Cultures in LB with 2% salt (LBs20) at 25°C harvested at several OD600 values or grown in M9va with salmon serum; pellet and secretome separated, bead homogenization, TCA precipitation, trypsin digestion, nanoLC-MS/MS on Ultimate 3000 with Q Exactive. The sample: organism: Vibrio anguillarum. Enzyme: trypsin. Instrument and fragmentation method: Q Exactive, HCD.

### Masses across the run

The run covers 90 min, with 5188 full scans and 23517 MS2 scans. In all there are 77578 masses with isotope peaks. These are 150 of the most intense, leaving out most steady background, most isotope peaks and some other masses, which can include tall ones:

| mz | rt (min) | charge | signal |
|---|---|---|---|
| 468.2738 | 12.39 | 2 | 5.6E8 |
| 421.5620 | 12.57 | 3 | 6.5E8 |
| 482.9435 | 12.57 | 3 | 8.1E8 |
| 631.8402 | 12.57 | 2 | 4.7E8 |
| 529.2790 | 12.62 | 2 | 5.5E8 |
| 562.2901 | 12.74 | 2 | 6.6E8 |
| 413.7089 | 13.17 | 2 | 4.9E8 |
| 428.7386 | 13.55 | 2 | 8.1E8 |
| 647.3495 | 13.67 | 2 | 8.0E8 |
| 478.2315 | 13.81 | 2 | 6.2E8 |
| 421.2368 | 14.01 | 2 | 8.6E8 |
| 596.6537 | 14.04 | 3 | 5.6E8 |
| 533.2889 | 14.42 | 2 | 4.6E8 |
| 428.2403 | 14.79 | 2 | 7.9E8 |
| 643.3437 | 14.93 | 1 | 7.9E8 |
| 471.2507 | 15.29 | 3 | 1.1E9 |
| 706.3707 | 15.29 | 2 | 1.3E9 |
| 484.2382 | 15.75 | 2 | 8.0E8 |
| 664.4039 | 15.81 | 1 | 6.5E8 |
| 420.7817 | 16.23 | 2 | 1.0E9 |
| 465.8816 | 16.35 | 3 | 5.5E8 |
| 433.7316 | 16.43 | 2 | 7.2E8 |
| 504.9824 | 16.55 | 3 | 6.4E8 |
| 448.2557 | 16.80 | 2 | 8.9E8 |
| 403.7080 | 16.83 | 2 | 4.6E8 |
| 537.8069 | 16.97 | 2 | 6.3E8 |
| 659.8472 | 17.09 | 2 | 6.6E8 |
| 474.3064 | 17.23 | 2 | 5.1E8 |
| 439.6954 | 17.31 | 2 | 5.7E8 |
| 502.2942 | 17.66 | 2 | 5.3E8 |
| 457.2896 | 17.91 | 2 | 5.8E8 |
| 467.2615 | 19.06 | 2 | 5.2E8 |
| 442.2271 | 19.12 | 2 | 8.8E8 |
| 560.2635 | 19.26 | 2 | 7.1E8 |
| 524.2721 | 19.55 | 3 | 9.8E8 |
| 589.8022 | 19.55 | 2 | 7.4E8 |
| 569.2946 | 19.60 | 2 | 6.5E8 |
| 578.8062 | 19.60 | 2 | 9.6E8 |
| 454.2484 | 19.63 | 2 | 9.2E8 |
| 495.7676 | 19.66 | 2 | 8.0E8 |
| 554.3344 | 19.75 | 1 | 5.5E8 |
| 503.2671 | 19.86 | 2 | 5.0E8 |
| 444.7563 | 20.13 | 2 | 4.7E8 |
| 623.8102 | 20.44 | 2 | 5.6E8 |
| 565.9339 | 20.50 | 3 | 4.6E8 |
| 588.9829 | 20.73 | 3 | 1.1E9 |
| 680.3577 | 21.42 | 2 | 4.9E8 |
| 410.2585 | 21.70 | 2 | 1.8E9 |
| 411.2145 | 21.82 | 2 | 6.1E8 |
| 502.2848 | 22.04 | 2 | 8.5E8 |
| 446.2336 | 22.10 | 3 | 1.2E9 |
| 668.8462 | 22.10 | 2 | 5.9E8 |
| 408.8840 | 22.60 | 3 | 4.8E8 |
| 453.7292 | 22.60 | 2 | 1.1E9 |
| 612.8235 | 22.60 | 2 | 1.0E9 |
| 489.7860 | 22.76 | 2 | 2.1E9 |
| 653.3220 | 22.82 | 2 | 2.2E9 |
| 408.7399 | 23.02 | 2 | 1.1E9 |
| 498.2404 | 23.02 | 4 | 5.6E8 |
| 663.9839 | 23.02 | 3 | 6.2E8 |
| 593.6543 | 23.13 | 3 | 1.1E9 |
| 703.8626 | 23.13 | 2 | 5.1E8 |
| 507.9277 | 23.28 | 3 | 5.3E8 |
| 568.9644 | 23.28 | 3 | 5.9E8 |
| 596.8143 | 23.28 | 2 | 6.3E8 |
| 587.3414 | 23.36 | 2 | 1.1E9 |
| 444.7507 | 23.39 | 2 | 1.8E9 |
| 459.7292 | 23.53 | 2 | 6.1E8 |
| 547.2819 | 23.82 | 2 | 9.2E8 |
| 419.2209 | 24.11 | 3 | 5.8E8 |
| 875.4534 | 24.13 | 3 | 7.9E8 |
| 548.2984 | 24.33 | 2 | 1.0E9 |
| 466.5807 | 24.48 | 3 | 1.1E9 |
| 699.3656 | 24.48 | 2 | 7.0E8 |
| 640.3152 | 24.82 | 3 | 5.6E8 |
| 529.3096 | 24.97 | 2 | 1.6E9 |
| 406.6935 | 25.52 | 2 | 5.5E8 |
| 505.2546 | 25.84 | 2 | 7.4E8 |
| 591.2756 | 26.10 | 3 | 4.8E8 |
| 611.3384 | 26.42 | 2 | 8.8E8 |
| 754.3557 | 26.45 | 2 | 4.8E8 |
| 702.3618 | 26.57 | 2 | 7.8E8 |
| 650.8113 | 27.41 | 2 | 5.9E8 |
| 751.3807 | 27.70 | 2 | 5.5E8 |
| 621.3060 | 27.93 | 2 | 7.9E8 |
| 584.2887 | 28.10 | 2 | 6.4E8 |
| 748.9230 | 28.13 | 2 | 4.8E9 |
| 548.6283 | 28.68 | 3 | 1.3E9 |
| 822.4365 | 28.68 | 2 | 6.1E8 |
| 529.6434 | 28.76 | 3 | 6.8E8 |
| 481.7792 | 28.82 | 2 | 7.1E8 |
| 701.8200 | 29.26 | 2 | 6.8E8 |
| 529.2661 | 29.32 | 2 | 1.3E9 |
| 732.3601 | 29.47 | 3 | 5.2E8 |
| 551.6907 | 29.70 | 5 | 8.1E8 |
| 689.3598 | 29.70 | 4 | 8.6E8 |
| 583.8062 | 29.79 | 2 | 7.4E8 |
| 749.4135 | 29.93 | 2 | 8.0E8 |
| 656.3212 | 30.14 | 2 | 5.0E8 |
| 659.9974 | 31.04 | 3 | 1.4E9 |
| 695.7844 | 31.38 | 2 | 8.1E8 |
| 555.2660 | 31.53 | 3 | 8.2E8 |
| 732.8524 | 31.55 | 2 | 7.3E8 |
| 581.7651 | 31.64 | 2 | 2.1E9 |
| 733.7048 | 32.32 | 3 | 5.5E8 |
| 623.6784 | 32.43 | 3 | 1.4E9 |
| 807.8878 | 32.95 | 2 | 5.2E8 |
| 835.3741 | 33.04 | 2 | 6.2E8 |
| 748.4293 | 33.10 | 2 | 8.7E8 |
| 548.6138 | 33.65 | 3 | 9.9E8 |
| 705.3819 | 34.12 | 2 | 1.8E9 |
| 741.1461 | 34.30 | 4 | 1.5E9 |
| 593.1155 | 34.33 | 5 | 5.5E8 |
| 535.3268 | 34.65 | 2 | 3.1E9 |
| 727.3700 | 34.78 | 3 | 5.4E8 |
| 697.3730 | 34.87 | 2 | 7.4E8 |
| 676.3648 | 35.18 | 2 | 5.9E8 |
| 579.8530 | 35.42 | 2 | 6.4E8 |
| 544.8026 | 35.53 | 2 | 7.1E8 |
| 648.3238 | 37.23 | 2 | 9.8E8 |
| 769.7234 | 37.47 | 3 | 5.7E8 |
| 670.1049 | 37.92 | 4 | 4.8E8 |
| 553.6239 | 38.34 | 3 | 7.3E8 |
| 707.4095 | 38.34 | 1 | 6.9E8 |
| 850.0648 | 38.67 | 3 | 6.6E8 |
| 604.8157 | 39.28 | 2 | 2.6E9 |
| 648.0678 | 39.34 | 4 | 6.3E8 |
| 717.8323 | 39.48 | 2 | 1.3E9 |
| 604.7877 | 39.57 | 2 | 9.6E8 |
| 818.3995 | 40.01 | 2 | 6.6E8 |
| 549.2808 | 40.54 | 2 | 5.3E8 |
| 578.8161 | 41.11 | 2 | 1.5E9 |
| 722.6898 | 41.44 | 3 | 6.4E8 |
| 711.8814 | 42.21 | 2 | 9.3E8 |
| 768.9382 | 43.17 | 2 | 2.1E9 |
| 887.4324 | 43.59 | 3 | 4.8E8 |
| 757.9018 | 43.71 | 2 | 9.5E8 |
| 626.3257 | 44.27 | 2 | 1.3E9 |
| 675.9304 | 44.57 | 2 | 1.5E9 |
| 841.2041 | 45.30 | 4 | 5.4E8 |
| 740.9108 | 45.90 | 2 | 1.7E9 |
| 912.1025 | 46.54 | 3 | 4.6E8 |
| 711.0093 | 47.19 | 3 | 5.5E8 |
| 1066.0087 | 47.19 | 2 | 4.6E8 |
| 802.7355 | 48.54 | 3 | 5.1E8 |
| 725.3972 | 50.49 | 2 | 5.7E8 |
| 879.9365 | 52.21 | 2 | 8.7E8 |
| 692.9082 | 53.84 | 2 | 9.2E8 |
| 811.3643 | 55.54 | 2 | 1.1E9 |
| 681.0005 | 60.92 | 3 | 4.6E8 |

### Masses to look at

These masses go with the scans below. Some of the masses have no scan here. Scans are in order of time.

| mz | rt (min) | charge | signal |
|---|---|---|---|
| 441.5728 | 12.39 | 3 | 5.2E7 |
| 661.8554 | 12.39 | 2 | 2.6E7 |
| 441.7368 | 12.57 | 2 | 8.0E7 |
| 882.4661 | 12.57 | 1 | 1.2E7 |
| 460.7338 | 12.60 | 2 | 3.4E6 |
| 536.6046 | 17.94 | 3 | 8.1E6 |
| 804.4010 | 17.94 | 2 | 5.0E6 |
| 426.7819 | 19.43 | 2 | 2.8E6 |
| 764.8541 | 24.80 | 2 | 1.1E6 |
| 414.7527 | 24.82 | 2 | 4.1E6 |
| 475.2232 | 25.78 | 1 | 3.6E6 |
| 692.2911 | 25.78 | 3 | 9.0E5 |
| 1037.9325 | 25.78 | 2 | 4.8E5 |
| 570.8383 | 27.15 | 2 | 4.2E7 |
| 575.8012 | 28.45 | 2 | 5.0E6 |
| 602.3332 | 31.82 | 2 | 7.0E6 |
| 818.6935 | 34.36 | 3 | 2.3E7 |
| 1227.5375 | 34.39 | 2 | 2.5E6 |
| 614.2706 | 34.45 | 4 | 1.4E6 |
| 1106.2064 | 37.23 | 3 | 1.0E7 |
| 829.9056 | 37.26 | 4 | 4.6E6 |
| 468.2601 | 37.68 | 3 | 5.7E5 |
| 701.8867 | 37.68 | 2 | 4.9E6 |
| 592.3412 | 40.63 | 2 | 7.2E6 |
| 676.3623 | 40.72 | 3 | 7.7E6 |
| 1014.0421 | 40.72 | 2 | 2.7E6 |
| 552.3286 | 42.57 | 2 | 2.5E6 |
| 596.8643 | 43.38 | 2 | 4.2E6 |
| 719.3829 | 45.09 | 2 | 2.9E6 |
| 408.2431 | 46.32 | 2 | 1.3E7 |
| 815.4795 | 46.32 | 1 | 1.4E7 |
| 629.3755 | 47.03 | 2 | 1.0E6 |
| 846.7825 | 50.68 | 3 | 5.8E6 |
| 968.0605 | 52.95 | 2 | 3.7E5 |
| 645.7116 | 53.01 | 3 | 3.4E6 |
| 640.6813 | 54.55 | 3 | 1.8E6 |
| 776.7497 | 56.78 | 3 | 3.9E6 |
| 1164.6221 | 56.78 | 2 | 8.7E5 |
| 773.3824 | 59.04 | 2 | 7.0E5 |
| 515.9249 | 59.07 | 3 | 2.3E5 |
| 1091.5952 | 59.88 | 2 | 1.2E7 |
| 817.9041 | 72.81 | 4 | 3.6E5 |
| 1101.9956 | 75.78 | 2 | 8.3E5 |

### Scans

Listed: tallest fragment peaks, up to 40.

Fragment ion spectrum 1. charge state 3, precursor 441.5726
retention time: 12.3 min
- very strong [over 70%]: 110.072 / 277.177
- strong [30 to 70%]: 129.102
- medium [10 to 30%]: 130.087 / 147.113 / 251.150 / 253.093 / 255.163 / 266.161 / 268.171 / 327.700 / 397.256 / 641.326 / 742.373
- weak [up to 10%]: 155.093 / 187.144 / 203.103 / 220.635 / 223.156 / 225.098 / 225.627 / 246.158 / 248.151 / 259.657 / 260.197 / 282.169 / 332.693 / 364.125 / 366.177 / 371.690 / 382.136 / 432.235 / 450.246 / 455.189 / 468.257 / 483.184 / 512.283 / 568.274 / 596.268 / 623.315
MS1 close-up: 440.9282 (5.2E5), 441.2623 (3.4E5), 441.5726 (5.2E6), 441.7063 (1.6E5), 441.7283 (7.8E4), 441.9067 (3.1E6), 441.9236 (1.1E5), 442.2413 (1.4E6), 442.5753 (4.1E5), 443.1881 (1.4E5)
ID: HKTTITEDHLK [confident, 99%]
Matched peaks: 147.113 [y1+], 260.197 [y2+], 397.256 [y3+], 512.283 [y4+], 641.326 [y5+], 742.373 [y6+], 371.690 [y6++], 266.161 [b2+], 468.257 [b4+], 129.102 [y1-H2O+], 130.087 [y1-NH3+], 623.315 [y5-H2O+], 248.151 [b2-H2O+], 450.246 [b4-H2O+], 225.627 [b4-H2O++], 282.169 [b5-H2O++], 332.693 [b6-H2O++], 203.103 [internal TT], 223.156 [internal HL-CO], 225.098 [internal DH-CO], 251.150 [internal HL], 253.093 [internal DH], 364.125 [internal EDH-H2O], 366.177 [internal DHL], 382.136 [internal EDH], 483.184 [internal TEDH], 110.072 [imm. H]

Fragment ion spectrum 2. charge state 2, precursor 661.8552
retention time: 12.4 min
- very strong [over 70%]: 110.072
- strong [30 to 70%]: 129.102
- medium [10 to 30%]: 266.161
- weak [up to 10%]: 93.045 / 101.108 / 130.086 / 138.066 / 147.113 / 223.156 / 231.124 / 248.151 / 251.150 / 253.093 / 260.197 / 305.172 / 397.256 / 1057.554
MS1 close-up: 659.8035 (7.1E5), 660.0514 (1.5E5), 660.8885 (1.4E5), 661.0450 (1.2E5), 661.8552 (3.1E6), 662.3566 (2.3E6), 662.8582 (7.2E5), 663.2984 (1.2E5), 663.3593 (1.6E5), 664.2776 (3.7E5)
Same neutral mass as scan 1, at another charge and at about the same time. Shared peaks include that scan's b2+, y1+, y2+ and y3+.
ID: HKTTITEDHLK [fairly confident, 90%]
Matched peaks: 147.113 [y1+], 260.197 [y2+], 397.256 [y3+], 1057.554 [y9+], 266.161 [b2+], 129.102 [y1-H2O+], 130.086 [y1-NH3+], 248.151 [b2-H2O+], 223.156 [internal HL-CO], 251.150 [internal HL], 253.093 [internal DH], 101.108 [imm. K], 110.072 [imm. H]

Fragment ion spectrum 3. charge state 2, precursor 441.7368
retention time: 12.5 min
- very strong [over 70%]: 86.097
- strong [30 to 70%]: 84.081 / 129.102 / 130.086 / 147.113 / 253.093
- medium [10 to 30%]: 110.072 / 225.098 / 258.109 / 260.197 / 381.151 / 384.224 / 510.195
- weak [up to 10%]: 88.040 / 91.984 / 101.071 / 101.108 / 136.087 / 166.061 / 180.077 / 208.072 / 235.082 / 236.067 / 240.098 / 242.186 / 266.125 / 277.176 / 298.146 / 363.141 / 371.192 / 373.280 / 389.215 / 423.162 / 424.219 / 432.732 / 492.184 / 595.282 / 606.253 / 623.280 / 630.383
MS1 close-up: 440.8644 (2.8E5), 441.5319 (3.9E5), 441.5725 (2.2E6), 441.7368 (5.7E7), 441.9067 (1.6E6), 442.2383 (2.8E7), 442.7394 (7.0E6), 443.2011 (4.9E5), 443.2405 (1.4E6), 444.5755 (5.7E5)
ID: DHQEILK [confident, 99%]
Matched peaks: 147.113 [y1+], 260.197 [y2+], 373.280 [y3+], 630.383 [y5+], 384.224 [y6++], 253.093 [b2+], 381.151 [b3+], 510.195 [b4+], 623.280 [b5+], 129.102 [y1-H2O+], 130.086 [y1-NH3+], 242.186 [y2-H2O+], 235.082 [b2-H2O+], 363.141 [b3-H2O+], 492.184 [b4-H2O+], 606.253 [b5-NH3+], 88.040 [a1+], 225.098 [a2+], 595.282 [a5+], 432.732 [precursor-H2O++], 240.098 [internal QE-H2O], 258.109 [internal QE], 266.125 [internal HQ], 371.192 [internal QEI], 84.081 [imm. K-NH3], 86.097 [imm. L/I], 101.071 [imm. Q], 101.108 [imm. K], 110.072 [imm. H]

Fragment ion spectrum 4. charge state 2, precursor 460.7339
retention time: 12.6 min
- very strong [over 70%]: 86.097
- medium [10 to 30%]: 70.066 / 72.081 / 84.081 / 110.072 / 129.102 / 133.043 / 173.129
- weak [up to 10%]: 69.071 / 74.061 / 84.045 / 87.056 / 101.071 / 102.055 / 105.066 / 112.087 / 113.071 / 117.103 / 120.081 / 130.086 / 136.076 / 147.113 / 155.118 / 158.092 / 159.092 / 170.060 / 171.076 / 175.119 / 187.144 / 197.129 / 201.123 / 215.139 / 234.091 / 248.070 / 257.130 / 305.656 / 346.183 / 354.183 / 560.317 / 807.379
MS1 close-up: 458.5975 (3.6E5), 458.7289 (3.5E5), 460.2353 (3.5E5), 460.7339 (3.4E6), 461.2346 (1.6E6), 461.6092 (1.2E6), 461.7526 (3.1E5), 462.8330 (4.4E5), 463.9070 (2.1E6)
ID: ISC(cam)TIGNR [fairly confident, 95%]
Matched peaks: 175.119 [y1+], 346.183 [y3+], 560.317 [y5+], 807.379 [y7+], 201.123 [b2+], 158.092 [y1-NH3+], 173.129 [a2+], 187.144 [internal TI-CO], 197.129 [internal TI-H2O], 215.139 [internal TI], 248.070 [internal SC(cam)], 74.061 [imm. T], 86.097 [imm. L/I], 87.056 [imm. N], 112.087 [imm. R-NH3], 133.043 [imm. C(cam)]

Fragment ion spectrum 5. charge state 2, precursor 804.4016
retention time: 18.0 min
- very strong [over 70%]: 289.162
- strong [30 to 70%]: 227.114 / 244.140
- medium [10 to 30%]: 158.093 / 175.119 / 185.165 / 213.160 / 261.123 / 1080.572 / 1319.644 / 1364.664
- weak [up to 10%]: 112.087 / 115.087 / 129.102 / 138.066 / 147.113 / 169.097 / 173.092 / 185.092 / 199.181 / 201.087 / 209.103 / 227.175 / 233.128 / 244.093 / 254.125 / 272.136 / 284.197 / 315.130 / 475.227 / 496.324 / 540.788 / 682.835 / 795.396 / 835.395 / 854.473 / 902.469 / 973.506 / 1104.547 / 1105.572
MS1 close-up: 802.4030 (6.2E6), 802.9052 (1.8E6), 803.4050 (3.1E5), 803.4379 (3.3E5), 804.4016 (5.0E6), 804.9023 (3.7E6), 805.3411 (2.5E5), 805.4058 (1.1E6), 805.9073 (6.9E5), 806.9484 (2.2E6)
ID: SRPYMASLQVADGGR [confident, 99%]
Matched peaks: 175.119 [y1+], 289.162 [y3+], 475.227 [y5+], 902.469 [y9+], 973.506 [y10+], 1104.547 [y11+], 1364.664 [y13+], 682.835 [y13++], 244.140 [b2+], 1319.644 [b12+], 158.093 [y1-NH3+], 272.136 [y3-NH3+], 227.114 [b2-NH3+], 795.396 [precursor-H2O++], 233.128 [internal PY-CO], 244.093 [internal ADG], 261.123 [internal PY], 112.087 [imm. R-NH3]

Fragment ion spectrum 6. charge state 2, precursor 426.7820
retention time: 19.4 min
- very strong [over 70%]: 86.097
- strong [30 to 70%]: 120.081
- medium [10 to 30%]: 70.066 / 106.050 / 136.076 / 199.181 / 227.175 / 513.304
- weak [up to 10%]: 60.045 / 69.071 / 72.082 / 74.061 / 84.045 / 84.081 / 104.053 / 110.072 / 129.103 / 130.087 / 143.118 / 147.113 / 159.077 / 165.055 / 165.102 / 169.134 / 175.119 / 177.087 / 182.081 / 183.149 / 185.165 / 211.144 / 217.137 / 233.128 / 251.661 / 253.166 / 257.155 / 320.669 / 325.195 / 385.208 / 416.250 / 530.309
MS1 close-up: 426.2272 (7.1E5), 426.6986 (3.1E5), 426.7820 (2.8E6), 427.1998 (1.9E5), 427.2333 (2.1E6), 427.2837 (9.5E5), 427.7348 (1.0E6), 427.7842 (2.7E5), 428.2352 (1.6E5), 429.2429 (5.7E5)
ID: ILLPPTAK [tentative, 55%] or something unlisted [tentative, 45%]
Matched peaks: 147.113 [y1+], 416.250 [y4+], 513.304 [y5+], 257.155 [y5++], 227.175 [b2+], 129.103 [y1-H2O+], 130.087 [y1-NH3+], 199.181 [a2+], 183.149 [internal LP-CO], 211.144 [internal LP], 70.066 [imm. P], 74.061 [imm. T], 84.081 [imm. K-NH3], 86.097 [imm. L/I]

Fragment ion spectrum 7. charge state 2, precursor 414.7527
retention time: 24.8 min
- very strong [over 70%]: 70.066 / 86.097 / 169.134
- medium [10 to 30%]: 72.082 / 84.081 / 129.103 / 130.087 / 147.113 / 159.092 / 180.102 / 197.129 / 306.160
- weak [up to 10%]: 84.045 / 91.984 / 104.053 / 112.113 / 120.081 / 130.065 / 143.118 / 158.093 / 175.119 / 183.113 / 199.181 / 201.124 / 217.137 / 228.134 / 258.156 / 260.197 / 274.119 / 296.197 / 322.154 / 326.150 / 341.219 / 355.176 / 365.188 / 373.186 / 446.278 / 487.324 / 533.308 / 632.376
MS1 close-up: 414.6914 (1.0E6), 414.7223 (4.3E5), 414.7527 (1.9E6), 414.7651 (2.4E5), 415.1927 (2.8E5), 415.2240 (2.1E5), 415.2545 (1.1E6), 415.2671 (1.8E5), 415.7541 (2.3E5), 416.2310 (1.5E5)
ID: PVVSWLK [confident, 98%]
Matched peaks: 147.113 [y1+], 260.197 [y2+], 446.278 [y3+], 533.308 [y4+], 632.376 [y5+], 197.129 [b2+], 296.197 [b3+], 129.103 [y1-H2O+], 130.087 [y1-NH3+], 169.134 [a2+], 274.119 [internal SW], 355.176 [internal VSW-H2O], 373.186 [internal VSW], 70.066 [imm. P], 72.082 [imm. V], 84.081 [imm. K-NH3], 86.097 [imm. L/I], 159.092 [imm. W]

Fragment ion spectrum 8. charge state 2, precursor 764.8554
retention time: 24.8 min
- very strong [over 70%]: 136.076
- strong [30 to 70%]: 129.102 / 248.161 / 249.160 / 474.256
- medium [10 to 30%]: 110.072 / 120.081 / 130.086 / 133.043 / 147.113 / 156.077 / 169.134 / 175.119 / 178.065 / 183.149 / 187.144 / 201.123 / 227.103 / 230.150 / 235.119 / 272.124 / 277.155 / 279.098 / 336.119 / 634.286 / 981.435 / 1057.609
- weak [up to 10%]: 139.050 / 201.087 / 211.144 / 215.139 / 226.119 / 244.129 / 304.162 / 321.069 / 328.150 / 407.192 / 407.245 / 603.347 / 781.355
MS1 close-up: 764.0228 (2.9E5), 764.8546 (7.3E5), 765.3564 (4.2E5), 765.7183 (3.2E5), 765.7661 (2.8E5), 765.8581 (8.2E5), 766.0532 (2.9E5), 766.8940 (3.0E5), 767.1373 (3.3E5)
ID: IYDGVAEFC(cam)PETK [confident, 99%]
Matched peaks: 147.113 [y1+], 248.161 [y2+], 474.256 [y4+], 634.286 [y5+], 781.355 [y6+], 981.435 [y8+], 277.155 [b2+], 129.102 [y1-H2O+], 130.086 [y1-NH3+], 230.150 [y2-H2O+], 249.160 [a2+], 201.087 [internal AE], 227.103 [internal PE], 272.124 [internal DGV], 279.098 [internal YD], 328.150 [internal PET], 336.119 [internal YDG], 120.081 [imm. F], 133.043 [imm. C(cam)], 136.076 [imm. Y]

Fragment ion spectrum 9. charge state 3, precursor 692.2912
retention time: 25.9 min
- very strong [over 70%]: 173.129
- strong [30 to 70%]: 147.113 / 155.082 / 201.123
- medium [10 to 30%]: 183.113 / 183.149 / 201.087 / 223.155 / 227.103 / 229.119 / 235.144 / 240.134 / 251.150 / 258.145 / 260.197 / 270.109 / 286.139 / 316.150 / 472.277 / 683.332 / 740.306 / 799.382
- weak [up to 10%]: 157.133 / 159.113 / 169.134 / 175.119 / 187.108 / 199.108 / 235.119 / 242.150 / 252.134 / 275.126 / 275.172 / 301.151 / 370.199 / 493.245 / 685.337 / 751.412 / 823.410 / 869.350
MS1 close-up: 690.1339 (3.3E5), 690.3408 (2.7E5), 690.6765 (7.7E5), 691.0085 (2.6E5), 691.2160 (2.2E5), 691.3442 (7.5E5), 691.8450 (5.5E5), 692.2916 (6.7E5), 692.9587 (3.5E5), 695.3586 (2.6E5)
ID: LSLGDVC(cam)TC(cam)AEESC(cam)SMQK [fairly confident, 90%]
Matched peaks: 147.113 [y1+], 275.172 [y2+], 493.245 [y4+], 740.306 [y6+], 869.350 [y7+], 201.123 [b2+], 258.145 [y2-NH3+], 183.113 [b2-H2O+], 173.129 [a2+], 201.087 [internal AE], 286.139 [internal LGD]

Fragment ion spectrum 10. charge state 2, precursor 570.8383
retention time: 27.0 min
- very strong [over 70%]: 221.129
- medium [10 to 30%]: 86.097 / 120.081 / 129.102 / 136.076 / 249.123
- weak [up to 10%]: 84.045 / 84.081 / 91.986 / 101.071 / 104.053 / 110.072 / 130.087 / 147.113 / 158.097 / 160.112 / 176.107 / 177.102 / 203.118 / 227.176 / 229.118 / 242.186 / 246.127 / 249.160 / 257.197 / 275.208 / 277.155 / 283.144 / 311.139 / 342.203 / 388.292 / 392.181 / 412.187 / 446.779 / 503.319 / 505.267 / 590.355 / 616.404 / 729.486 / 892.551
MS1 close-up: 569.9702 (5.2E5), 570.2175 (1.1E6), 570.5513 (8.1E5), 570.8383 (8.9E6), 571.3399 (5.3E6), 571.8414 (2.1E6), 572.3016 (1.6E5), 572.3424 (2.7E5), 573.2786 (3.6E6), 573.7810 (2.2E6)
ID: TFYLLDLKK [confident, 99%]
Matched peaks: 147.113 [y1+], 275.208 [y2+], 388.292 [y3+], 503.319 [y4+], 616.404 [y5+], 729.486 [y6+], 892.551 [y7+], 446.779 [y7++], 249.123 [b2+], 412.187 [b3+], 129.102 [y1-H2O+], 130.087 [y1-NH3+], 257.197 [y2-H2O+], 221.129 [a2+], 227.176 [internal LL], 229.118 [internal LD], 242.186 [internal LK], 249.160 [internal YL-CO], 277.155 [internal YL], 283.144 [internal FY-CO], 311.139 [internal FY], 342.203 [internal LLD], 505.267 [internal YLLD], 84.081 [imm. K-NH3], 86.097 [imm. L/I], 120.081 [imm. F], 136.076 [imm. Y]

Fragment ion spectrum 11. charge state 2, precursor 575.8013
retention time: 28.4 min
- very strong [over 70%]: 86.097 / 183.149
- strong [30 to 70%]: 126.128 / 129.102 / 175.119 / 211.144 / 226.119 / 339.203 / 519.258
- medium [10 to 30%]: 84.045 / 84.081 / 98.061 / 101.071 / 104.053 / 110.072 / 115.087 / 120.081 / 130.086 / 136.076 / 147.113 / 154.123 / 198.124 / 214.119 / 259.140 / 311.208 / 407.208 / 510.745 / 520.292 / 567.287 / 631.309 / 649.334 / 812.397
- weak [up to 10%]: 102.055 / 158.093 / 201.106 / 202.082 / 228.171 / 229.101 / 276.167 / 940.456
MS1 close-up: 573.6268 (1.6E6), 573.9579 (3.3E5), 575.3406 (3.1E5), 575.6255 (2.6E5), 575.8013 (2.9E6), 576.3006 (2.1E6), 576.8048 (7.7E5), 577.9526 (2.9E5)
ID: LPQYEITISS [fairly confident, 95%]
Matched peaks: 407.208 [y4+], 520.292 [y5+], 649.334 [y6+], 812.397 [y7+], 940.456 [y8+], 211.144 [b2+], 339.203 [b3+], 631.309 [b5+], 183.149 [a2+], 311.208 [a3+], 567.287 [precursor-NH3++], 198.124 [internal PQ-CO], 226.119 [internal PQ], 84.045 [imm. E-H2O], 86.097 [imm. L/I], 101.071 [imm. Q], 102.055 [imm. E], 136.076 [imm. Y]

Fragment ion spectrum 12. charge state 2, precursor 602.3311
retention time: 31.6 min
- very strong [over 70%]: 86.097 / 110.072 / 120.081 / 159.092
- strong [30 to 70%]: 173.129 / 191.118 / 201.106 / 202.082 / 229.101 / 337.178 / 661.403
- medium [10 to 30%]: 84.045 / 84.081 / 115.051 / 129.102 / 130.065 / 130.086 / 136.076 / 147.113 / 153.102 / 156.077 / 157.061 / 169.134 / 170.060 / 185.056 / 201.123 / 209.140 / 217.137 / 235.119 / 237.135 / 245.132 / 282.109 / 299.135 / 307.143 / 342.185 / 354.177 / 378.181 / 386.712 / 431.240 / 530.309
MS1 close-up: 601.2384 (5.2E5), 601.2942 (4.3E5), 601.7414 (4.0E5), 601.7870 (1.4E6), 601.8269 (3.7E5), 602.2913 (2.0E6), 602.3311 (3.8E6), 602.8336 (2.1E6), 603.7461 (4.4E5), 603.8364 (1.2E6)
ID: SNPMLPPHVVL [tentative, 45%] or something unlisted [tentative, 55%]
Matched peaks: 661.403 [y6+], 202.082 [b2+], 299.135 [b3+], 185.056 [b2-NH3+], 282.109 [b3-NH3+], 342.185 [internal PML], 431.240 [internal PPHV], 530.309 [internal PPHVV], 86.097 [imm. L/I], 110.072 [imm. H]

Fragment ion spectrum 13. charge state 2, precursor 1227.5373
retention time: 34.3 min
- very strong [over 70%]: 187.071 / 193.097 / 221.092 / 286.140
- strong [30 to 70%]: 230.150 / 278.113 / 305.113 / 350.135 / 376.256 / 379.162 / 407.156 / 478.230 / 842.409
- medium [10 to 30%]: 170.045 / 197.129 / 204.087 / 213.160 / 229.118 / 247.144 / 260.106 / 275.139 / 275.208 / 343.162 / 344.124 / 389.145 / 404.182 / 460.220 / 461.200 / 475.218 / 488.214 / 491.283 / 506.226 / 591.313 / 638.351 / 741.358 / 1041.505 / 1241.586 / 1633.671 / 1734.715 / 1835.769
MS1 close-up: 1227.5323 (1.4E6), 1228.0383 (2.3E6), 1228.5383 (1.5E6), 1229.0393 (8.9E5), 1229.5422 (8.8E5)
ID: GYGEVLTTCCGEAEAQTCFDTKK [confident, 99%]
Matched peaks: 275.208 [y2+], 376.256 [y3+], 491.283 [y4+], 638.351 [y5+], 741.358 [y6+], 842.409 [y7+], 1041.505 [y9+], 1241.586 [y11+], 1633.671 [y15+], 1734.715 [y16+], 1835.769 [y17+], 221.092 [b2+], 278.113 [b3+], 407.156 [b4+], 506.226 [b5+], 260.106 [b3-H2O+], 389.145 [b4-H2O+], 488.214 [b5-H2O+], 193.097 [a2+], 379.162 [a4+], 478.230 [a5+], 187.071 [internal GE], 213.160 [internal VL], 229.118 [internal EV], 230.150 [internal TK], 286.140 [internal GEV], 350.135 [internal YGE]

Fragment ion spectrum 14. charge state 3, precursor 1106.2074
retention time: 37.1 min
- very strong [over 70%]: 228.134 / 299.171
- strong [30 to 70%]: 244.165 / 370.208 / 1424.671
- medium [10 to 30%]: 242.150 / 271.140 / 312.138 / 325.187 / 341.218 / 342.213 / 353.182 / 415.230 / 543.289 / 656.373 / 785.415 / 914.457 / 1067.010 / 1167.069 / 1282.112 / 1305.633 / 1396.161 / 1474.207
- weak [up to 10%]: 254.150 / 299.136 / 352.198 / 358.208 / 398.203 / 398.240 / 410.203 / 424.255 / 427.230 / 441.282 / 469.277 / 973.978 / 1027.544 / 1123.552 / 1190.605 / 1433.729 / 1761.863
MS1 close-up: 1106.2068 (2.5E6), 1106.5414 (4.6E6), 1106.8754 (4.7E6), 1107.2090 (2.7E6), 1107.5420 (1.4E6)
ID: VQAAVGPMTESLGEGQGQ(deam)AAKDYIEELQGNPK [fairly confident, 85%] or VQAAVGPMTESLGEGQ(deam)GQAAKDYIEELQGNPK [doubtful, 10%]
Same sequence; the site is what is uncertain.
Matched peaks, taking the likeliest candidate: 244.165 [y2+], 358.208 [y3+], 415.230 [y4+], 543.289 [y5+], 656.373 [y6+], 785.415 [y7+], 914.457 [y8+], 1027.544 [y9+], 1190.605 [y10+], 1305.633 [y11+], 1433.729 [y12+], 1761.863 [y16+], 973.978 [y18++], 1067.010 [y20++], 1123.552 [y21++], 1167.069 [y22++], 1282.112 [y24++], 1396.161 [y26++], 1424.671 [y27++], 1474.207 [y28++], 228.134 [b2+], 299.171 [b3+], 370.208 [b4+], 469.277 [b5+], 398.203 [y4-NH3+], 352.198 [b4-H2O+], 353.182 [b4-NH3+], 342.213 [a4+], 441.282 [a5+], 242.150 [internal LQ], 254.150 [internal VGP], 271.140 [internal QAA], 325.187 [internal AVGP]

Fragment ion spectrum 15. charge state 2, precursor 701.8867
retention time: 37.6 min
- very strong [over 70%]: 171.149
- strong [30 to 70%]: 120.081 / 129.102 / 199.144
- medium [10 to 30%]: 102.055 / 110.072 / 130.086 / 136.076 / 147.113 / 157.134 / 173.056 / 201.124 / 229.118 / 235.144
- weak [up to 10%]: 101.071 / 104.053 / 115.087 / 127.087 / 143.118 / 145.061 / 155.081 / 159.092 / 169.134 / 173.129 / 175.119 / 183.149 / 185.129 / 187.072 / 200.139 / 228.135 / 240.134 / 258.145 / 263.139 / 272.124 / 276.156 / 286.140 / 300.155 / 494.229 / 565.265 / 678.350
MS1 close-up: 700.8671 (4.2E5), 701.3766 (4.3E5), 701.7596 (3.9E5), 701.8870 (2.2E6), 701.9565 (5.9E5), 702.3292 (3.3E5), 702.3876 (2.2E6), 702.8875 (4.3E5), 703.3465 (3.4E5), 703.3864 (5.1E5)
ID: VVEGLNIIASMEK [confident, 99%]
Matched peaks: 147.113 [y1+], 276.156 [y2+], 494.229 [y4+], 565.265 [y5+], 678.350 [y6+], 199.144 [b2+], 129.102 [y1-H2O+], 130.086 [y1-NH3+], 258.145 [y2-H2O+], 171.149 [a2+], 286.140 [internal VEG], 300.155 [internal EGL], 102.055 [imm. E], 104.053 [imm. M]

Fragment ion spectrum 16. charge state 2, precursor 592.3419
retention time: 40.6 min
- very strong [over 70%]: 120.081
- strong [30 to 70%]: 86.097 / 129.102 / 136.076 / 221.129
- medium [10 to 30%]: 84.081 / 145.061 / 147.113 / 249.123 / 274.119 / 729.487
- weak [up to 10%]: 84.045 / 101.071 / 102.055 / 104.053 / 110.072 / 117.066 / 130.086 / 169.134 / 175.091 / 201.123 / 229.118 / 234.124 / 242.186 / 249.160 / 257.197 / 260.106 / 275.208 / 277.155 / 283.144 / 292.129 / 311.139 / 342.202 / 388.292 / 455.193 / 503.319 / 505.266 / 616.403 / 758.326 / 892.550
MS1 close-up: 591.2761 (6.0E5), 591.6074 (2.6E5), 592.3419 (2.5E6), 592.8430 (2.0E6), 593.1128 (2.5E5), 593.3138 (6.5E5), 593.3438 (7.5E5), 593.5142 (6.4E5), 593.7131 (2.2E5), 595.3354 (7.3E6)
Relative to scan 10, the neutral mass is about 43.01 Da heavier. The peaks in common include that scan's y1+, y2+, y3+, y4+, y5+, y6+ and y7+. Shifted by that mass: scan 10's b2+ to 292.129, b3+ to 455.193.
ID: (carb)-TFYLLDLKK [fairly confident, 90%]
Matched peaks: 147.113 [y1+], 275.208 [y2+], 388.292 [y3+], 503.319 [y4+], 616.403 [y5+], 729.487 [y6+], 892.550 [y7+], 145.061 [b1+], 292.129 [b2+], 455.193 [b3+], 129.102 [y1-H2O+], 130.086 [y1-NH3+], 257.197 [y2-H2O+], 274.119 [b2-H2O+], 117.066 [a1+], 201.123 [internal LD-CO], 229.118 [internal LD], 242.186 [internal LK], 249.160 [internal YL-CO], 277.155 [internal YL], 283.144 [internal FY-CO], 311.139 [internal FY], 342.202 [internal LLD], 505.266 [internal YLLD], 84.081 [imm. K-NH3], 86.097 [imm. L/I], 120.081 [imm. F], 136.076 [imm. Y]

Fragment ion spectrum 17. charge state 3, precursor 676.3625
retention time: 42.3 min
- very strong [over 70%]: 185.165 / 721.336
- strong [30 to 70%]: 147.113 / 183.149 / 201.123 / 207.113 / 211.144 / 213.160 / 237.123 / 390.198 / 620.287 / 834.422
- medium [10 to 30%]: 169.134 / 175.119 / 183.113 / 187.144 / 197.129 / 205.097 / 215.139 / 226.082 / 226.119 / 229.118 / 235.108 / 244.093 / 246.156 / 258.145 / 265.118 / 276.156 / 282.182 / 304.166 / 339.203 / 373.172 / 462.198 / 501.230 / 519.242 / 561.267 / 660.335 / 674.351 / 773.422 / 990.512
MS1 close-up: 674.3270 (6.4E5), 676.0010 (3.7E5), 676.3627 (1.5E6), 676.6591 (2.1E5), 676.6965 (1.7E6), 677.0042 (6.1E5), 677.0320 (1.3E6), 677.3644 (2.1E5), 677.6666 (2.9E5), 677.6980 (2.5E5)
ID: IVTGTGYVVFGVITTENEK [confident, 99%]
Matched peaks: 147.113 [y1+], 276.156 [y2+], 390.198 [y3+], 519.242 [y4+], 620.287 [y5+], 721.336 [y6+], 834.422 [y7+], 990.512 [y9+], 213.160 [b2+], 258.145 [y2-H2O+], 373.172 [y3-NH3+], 501.230 [y4-H2O+], 674.351 [b7-H2O+], 773.422 [b8-H2O+], 185.165 [a2+], 183.113 [internal VT-H2O], 187.144 [internal IT-CO], 197.129 [internal IT-H2O], 201.123 [internal VT], 205.097 [internal FG], 215.139 [internal IT], 226.082 [internal EN-H2O], 244.093 [internal EN], 304.166 [internal VFG]

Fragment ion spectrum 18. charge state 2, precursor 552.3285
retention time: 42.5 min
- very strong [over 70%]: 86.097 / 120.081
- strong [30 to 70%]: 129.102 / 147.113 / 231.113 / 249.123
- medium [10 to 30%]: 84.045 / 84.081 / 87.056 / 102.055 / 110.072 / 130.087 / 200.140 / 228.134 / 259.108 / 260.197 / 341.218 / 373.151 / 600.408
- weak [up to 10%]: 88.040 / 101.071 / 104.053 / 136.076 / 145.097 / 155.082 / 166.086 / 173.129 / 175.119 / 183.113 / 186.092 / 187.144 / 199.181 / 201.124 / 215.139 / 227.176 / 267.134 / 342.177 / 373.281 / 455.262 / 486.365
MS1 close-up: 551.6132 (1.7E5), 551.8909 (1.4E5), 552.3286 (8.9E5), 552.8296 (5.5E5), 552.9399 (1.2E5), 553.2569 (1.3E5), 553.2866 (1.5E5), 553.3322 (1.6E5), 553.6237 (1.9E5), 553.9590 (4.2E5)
ID: EFNINLLLK [confident, 99%]
Matched peaks: 147.113 [y1+], 260.197 [y2+], 373.281 [y3+], 486.365 [y4+], 600.408 [y5+], 129.102 [y1-H2O+], 130.087 [y1-NH3+], 259.108 [b2-H2O+], 373.151 [b3-H2O+], 102.055 [a1+], 249.123 [a2+], 199.181 [internal LL-CO], 200.140 [internal NI-CO], 227.176 [internal LL], 228.134 [internal NI], 341.218 [internal INL], 342.177 [internal NIN], 455.262 [internal NINL], 84.045 [imm. E-H2O], 84.081 [imm. K-NH3], 86.097 [imm. L/I], 87.056 [imm. N], 120.081 [imm. F]

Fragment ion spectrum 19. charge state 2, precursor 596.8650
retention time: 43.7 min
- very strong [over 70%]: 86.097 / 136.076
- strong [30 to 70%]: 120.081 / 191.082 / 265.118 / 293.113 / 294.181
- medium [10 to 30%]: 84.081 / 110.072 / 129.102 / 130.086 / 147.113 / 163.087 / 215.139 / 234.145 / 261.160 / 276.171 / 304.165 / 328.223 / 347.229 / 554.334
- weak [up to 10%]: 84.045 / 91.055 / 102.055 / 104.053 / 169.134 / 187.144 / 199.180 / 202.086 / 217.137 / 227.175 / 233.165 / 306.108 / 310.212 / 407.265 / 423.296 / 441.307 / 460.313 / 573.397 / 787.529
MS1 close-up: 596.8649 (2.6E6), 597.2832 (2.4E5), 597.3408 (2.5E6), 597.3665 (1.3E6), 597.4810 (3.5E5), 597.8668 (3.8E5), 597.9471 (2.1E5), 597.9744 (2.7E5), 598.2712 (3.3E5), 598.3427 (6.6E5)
ID: YEITILILSK [confident, 99%]
Matched peaks: 147.113 [y1+], 234.145 [y2+], 347.229 [y3+], 460.313 [y4+], 573.397 [y5+], 787.529 [y7+], 293.113 [b2+], 129.102 [y1-H2O+], 130.086 [y1-NH3+], 265.118 [a2+], 187.144 [internal IT-CO], 199.180 [internal IL-CO], 215.139 [internal IT], 227.175 [internal IL], 310.212 [internal ITI-H2O], 328.223 [internal ITI], 441.307 [internal ITIL], 84.045 [imm. E-H2O], 84.081 [imm. K-NH3], 86.097 [imm. L/I], 102.055 [imm. E], 136.076 [imm. Y]

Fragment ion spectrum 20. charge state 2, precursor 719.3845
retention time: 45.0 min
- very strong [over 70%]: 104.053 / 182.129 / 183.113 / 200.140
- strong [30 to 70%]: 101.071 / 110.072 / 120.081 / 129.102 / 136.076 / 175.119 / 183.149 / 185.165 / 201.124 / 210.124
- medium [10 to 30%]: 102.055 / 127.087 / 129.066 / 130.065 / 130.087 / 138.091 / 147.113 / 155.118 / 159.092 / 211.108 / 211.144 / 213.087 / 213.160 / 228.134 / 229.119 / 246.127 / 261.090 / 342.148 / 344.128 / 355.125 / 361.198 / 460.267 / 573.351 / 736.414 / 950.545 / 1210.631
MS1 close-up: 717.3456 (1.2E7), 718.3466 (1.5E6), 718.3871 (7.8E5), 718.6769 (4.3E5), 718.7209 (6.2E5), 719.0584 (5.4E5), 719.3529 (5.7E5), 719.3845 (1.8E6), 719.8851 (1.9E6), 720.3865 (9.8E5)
ID: QVMETLYLVWR [confident, 99%]
Matched peaks: 175.119 [y1+], 361.198 [y2+], 460.267 [y3+], 573.351 [y4+], 736.414 [y5+], 950.545 [y7+], 1210.631 [y9+], 228.134 [b2+], 210.124 [b2-H2O+], 211.108 [b2-NH3+], 342.148 [b3-NH3+], 101.071 [a1+], 200.140 [a2+], 185.165 [internal LV-CO], 213.160 [internal LV], 261.090 [internal ME], 102.055 [imm. E], 104.053 [imm. M], 136.076 [imm. Y], 159.092 [imm. W]

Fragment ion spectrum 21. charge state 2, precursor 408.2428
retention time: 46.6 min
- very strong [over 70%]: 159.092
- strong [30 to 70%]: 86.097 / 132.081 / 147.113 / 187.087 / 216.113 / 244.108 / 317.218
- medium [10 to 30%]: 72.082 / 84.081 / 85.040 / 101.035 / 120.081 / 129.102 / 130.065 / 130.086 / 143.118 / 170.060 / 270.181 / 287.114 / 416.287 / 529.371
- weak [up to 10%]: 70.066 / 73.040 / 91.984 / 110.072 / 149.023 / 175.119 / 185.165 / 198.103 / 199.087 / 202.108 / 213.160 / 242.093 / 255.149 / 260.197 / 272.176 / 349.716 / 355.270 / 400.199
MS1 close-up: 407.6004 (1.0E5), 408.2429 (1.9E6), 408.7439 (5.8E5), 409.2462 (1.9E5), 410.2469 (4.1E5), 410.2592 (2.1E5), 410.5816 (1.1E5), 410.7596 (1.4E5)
ID: (carb)-GWLVGIK [fairly confident, 85%] or something unlisted [doubtful, 15%]
Matched peaks: 147.113 [y1+], 260.197 [y2+], 317.218 [y3+], 416.287 [y4+], 529.371 [y5+], 101.035 [b1+], 287.114 [b2+], 400.199 [b3+], 129.102 [y1-H2O+], 130.086 [y1-NH3+], 349.716 [y6-NH3++], 73.040 [a1+], 185.165 [internal LV-CO], 213.160 [internal LV], 270.181 [internal LVG], 72.082 [imm. V], 84.081 [imm. K-NH3], 86.097 [imm. L/I], 159.092 [imm. W]

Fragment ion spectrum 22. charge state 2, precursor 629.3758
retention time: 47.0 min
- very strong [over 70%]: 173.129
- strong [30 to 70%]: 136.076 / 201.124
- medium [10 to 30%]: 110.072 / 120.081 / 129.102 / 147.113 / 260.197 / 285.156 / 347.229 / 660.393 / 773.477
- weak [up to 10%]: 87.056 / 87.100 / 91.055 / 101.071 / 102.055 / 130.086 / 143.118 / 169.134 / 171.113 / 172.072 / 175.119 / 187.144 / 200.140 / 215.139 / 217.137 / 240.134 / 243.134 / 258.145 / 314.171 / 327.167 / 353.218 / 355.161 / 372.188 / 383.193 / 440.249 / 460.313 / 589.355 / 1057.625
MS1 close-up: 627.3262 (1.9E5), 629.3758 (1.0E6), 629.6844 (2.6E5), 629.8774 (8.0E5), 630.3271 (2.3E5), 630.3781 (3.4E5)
ID: SLGNLIAELSLK [confident, 99%]
Matched peaks: 147.113 [y1+], 260.197 [y2+], 347.229 [y3+], 460.313 [y4+], 589.355 [y5+], 660.393 [y6+], 773.477 [y7+], 1057.625 [y10+], 201.124 [b2+], 258.145 [b3+], 372.188 [b4+], 129.102 [y1-H2O+], 130.086 [y1-NH3+], 240.134 [b3-H2O+], 355.161 [b4-NH3+], 173.129 [a2+], 143.118 [internal LG-CO], 171.113 [internal LG], 172.072 [internal GN], 215.139 [internal EL-CO], 243.134 [internal EL], 285.156 [internal LGN], 314.171 [internal IAE], 87.056 [imm. N], 102.055 [imm. E]

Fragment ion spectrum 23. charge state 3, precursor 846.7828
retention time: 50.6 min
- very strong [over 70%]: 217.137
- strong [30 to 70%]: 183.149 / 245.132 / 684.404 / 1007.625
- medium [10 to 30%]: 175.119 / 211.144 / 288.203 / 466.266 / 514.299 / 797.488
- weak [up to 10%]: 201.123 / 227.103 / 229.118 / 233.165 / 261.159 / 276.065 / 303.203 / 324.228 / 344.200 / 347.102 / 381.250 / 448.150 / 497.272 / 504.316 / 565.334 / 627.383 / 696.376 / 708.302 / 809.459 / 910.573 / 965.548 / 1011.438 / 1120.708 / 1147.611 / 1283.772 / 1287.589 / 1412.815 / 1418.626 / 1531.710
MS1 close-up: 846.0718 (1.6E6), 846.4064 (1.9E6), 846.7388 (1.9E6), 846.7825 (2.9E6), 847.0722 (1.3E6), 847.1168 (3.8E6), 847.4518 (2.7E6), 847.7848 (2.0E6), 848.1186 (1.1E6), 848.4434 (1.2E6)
ID: MIVEDSSLNHEYLPILGLPELR [confident, 99%]
Matched peaks: 175.119 [y1+], 288.203 [y2+], 514.299 [y4+], 627.383 [y5+], 684.404 [y6+], 797.488 [y7+], 910.573 [y8+], 1007.625 [y9+], 504.316 [y9++], 1120.708 [y10+], 1283.772 [y11+], 1412.815 [y12+], 1147.611 [y20++], 245.132 [b2+], 344.200 [b3+], 1418.626 [b12+], 1531.710 [b13+], 497.272 [y4-NH3+], 217.137 [a2+], 183.149 [internal LP-CO], 201.123 [internal SL], 211.144 [internal LP], 227.103 [internal PE], 229.118 [internal VE], 324.228 [internal LPI], 381.250 [internal PILG]
Likely also present: FLTC(cam)ADPSLQC(cam)DYGVIMVYGVK (3+, m/z 846.07): 261.159 [b2+], 303.203 [y3+], 466.266 [y4+], 565.334 [y5+], 696.376 [y6+], 708.302 [b6+], 809.459 [y7+], 965.548 [y9+]

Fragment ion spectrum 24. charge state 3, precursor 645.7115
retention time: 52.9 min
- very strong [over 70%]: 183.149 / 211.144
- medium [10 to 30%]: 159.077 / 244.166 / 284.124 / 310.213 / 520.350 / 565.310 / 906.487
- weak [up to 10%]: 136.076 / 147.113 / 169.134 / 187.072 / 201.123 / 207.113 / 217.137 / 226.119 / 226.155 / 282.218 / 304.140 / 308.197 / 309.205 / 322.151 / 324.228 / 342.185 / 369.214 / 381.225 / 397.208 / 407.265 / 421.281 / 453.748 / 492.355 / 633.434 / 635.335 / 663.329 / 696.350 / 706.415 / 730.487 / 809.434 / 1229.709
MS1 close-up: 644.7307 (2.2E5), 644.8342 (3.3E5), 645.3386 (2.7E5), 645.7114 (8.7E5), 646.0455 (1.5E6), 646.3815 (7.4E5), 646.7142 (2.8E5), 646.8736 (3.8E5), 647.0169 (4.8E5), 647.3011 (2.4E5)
ID: DAPIPLVPLIPLMPSHPK [confident, 99%]
Matched peaks: 147.113 [y1+], 244.166 [y2+], 381.225 [y3+], 565.310 [y5+], 696.350 [y6+], 809.434 [y7+], 906.487 [y8+], 453.748 [y8++], 1229.709 [y11+], 187.072 [b2+], 284.124 [b3+], 397.208 [b4+], 706.415 [b7+], 226.155 [y2-H2O+], 226.119 [y4-NH3++], 159.077 [a2+], 369.214 [a4+], 304.140 [internal PSH-H2O], 308.197 [internal PIP], 310.213 [internal PLV], 322.151 [internal PSH], 324.228 [internal IPL], 342.185 [internal PLM], 407.265 [internal PLVP], 421.281 [internal PIPL], 520.350 [internal PIPLV], 633.434 [internal PLVPLI], 663.329 [internal PLMPSH]

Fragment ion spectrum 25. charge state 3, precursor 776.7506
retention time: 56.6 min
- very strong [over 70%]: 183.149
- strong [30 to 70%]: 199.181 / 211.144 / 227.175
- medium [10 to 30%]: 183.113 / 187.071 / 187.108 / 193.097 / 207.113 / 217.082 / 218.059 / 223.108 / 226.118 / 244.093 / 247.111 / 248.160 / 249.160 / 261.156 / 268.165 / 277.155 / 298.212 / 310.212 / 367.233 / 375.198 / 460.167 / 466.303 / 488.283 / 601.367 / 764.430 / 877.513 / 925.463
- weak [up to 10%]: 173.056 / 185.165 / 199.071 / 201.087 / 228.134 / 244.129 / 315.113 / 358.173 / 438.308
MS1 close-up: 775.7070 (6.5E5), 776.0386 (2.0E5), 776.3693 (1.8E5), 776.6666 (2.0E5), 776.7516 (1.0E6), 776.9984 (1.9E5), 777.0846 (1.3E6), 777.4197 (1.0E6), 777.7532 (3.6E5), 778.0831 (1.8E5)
ID: PLVGVSEQDVC(cam)GPLLYLLNNK [confident, 99%]
Matched peaks: 261.156 [y2+], 375.198 [y3+], 488.283 [y4+], 601.367 [y5+], 764.430 [y6+], 877.513 [y7+], 211.144 [b2+], 310.212 [b3+], 367.233 [b4+], 466.303 [b5+], 925.463 [b9+], 244.129 [y2-NH3+], 358.173 [y3-NH3+], 183.149 [a2+], 438.308 [a5+], 187.108 [internal VS], 199.071 [internal SE-H2O], 199.181 [internal LL-CO], 217.082 [internal SE], 218.059 [internal C(cam)G], 227.175 [internal LL], 228.134 [internal LN], 244.093 [internal QD], 249.160 [internal LY-CO], 268.165 [internal GPL], 277.155 [internal LY], 315.113 [internal C(cam)GP], 460.167 [internal SEQD]

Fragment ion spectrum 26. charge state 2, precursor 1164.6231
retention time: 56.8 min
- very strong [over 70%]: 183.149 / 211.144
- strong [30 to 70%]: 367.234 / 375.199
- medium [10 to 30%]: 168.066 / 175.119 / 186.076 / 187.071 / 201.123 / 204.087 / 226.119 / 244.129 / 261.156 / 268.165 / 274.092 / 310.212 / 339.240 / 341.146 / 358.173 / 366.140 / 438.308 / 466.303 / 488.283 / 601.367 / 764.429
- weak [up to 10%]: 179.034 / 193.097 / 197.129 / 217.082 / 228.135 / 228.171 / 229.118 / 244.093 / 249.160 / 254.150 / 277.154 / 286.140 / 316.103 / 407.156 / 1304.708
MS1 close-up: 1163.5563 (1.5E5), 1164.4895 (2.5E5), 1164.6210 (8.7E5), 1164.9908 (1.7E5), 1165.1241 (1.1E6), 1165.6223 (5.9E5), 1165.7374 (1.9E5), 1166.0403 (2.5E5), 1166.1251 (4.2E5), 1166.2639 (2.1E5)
The same neutral mass as scan 25, at another charge and at about the same time. Shared peaks include scan 25's b3+, b4+, b5+, y2+, y3+, y4+, y5+ and y6+.
ID: PLVGVSEQDVC(cam)GPLLYLLNNK [confident, 99%]
Matched peaks: 261.156 [y2+], 375.199 [y3+], 488.283 [y4+], 601.367 [y5+], 764.429 [y6+], 1304.708 [y11+], 211.144 [b2+], 310.212 [b3+], 367.234 [b4+], 466.303 [b5+], 244.129 [y2-NH3+], 358.173 [y3-NH3+], 183.149 [a2+], 339.240 [a4+], 438.308 [a5+], 217.082 [internal SE], 228.135 [internal LN], 244.093 [internal QD], 249.160 [internal LY-CO], 268.165 [internal GPL], 277.154 [internal LY]

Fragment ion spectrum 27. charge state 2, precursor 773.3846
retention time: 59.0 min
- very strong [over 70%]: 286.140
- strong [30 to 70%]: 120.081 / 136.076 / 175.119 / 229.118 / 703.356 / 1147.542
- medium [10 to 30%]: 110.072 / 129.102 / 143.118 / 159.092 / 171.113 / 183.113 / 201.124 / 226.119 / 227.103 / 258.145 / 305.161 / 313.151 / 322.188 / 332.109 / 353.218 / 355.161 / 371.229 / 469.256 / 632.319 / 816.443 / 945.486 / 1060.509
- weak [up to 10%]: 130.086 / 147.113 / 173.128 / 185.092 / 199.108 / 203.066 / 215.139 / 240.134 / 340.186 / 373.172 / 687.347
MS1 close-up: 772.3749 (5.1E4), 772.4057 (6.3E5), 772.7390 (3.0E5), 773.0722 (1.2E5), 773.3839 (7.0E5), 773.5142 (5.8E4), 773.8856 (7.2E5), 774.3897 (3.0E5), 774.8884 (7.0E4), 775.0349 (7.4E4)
ID: IDGLSDEIAYFFR [confident, 99%]
Matched peaks: 175.119 [y1+], 322.188 [y2+], 469.256 [y3+], 632.319 [y4+], 703.356 [y5+], 816.443 [y6+], 945.486 [y7+], 1060.509 [y8+], 1147.542 [y9+], 229.118 [b2+], 286.140 [b3+], 305.161 [y2-NH3+], 201.124 [a2+], 258.145 [a3+], 143.118 [internal GL-CO], 171.113 [internal GL], 203.066 [internal SD], 332.109 [internal SDE], 373.172 [internal DGLS], 120.081 [imm. F], 136.076 [imm. Y]

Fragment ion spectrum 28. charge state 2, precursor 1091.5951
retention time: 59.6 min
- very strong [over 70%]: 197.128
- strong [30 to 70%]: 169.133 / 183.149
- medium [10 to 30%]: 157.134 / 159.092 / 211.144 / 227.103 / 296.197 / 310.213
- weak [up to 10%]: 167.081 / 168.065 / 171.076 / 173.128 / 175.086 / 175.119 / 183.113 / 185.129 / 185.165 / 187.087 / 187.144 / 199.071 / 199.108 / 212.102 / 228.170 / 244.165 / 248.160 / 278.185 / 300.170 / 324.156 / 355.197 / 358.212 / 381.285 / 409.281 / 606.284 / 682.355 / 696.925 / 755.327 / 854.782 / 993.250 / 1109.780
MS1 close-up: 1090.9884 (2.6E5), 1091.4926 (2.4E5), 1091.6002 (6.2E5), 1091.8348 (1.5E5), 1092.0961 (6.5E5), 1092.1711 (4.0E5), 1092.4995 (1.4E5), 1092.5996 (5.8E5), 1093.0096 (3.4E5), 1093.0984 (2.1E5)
ID: none found

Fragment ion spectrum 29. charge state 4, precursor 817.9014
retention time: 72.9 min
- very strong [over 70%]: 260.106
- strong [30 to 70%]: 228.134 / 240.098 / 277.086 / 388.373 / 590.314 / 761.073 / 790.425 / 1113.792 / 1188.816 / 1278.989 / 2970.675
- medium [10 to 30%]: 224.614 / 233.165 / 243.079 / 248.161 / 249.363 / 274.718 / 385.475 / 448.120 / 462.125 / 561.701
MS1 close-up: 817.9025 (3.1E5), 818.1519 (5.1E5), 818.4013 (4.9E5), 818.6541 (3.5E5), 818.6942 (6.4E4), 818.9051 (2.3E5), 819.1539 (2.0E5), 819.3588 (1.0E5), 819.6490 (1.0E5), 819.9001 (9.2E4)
ID: none found

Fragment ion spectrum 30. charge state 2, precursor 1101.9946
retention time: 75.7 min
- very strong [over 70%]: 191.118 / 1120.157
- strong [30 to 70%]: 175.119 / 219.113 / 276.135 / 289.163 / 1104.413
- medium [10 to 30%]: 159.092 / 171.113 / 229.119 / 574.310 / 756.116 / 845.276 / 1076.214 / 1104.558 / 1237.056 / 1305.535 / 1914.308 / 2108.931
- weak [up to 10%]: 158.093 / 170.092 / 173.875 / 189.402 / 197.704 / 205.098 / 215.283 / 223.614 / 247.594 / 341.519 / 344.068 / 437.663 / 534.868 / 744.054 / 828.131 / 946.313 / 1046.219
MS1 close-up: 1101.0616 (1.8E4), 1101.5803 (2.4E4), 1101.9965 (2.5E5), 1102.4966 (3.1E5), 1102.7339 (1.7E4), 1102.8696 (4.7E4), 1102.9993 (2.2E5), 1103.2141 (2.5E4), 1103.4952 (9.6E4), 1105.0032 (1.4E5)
ID: AFGIDPDNM(ox)FGFWDWVGGR [tentative, 55%] or something unlisted [tentative, 45%]
Matched peaks: 175.119 [y1+], 289.163 [y3+], 574.310 [y5+], 219.113 [b2+], 276.135 [b3+], 158.093 [y1-NH3+], 191.118 [a2+], 171.113 [internal GI], 205.098 [internal FG], 229.119 [internal ID], 159.092 [imm. W]

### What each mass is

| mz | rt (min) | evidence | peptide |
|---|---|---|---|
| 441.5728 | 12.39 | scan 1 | HKTTITEDHLK |
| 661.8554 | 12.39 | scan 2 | HKTTITEDHLK |
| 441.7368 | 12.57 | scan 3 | DHQEILK |
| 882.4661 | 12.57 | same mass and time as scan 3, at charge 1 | DHQEILK |
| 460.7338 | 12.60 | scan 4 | ISC(cam)TIGNR |
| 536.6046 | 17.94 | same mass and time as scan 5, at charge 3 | SRPYMASLQVADGGR |
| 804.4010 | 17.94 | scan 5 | SRPYMASLQVADGGR |
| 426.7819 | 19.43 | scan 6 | ILLPPTAK (uncertain) |
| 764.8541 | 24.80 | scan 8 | IYDGVAEFC(cam)PETK |
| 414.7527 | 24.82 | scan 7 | PVVSWLK |
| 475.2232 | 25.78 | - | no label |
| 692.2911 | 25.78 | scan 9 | LSLGDVC(cam)TC(cam)AEESC(cam)SMQK |
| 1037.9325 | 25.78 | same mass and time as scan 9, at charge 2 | LSLGDVC(cam)TC(cam)AEESC(cam)SMQK |
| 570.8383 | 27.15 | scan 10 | TFYLLDLKK |
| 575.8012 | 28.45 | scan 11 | LPQYEITISS |
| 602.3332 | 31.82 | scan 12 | SNPMLPPHVVL (only a guess) |
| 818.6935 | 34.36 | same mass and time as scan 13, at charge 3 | GYGEVLTTCCGEAEAQTCFDTKK |
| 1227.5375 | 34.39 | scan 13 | GYGEVLTTCCGEAEAQTCFDTKK |
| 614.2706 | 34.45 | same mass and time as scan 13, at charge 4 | GYGEVLTTCCGEAEAQTCFDTKK |
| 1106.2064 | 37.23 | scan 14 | VQAAVGPMTESLGEGQGQ(deam)AAKDYIEELQGNPK (site uncertain) |
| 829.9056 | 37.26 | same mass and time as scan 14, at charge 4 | VQAAVGPMTESLGEGQGQ(deam)AAKDYIEELQGNPK (site uncertain) |
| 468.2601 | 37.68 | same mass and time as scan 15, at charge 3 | VVEGLNIIASMEK |
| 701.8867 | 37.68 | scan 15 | VVEGLNIIASMEK |
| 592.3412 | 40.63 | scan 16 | (carb)-TFYLLDLKK |
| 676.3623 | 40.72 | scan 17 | IVTGTGYVVFGVITTENEK |
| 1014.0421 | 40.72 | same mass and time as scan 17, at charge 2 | IVTGTGYVVFGVITTENEK |
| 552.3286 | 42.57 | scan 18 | EFNINLLLK |
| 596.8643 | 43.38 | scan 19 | YEITILILSK |
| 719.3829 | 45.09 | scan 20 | QVMETLYLVWR |
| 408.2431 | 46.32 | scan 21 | (carb)-GWLVGIK |
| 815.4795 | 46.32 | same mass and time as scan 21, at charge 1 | (carb)-GWLVGIK |
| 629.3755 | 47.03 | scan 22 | SLGNLIAELSLK |
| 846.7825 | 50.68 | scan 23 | MIVEDSSLNHEYLPILGLPELR |
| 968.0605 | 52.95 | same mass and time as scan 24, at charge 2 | DAPIPLVPLIPLMPSHPK |
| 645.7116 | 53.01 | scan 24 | DAPIPLVPLIPLMPSHPK |
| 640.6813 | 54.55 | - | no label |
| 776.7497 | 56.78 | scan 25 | PLVGVSEQDVC(cam)GPLLYLLNNK |
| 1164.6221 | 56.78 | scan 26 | PLVGVSEQDVC(cam)GPLLYLLNNK |
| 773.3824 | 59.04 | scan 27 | IDGLSDEIAYFFR |
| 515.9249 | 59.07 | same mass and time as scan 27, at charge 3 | IDGLSDEIAYFFR |
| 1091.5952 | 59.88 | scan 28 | no label |
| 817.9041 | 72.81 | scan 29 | no label |
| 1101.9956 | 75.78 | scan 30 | AFGIDPDNM(ox)FGFWDWVGGR (uncertain) |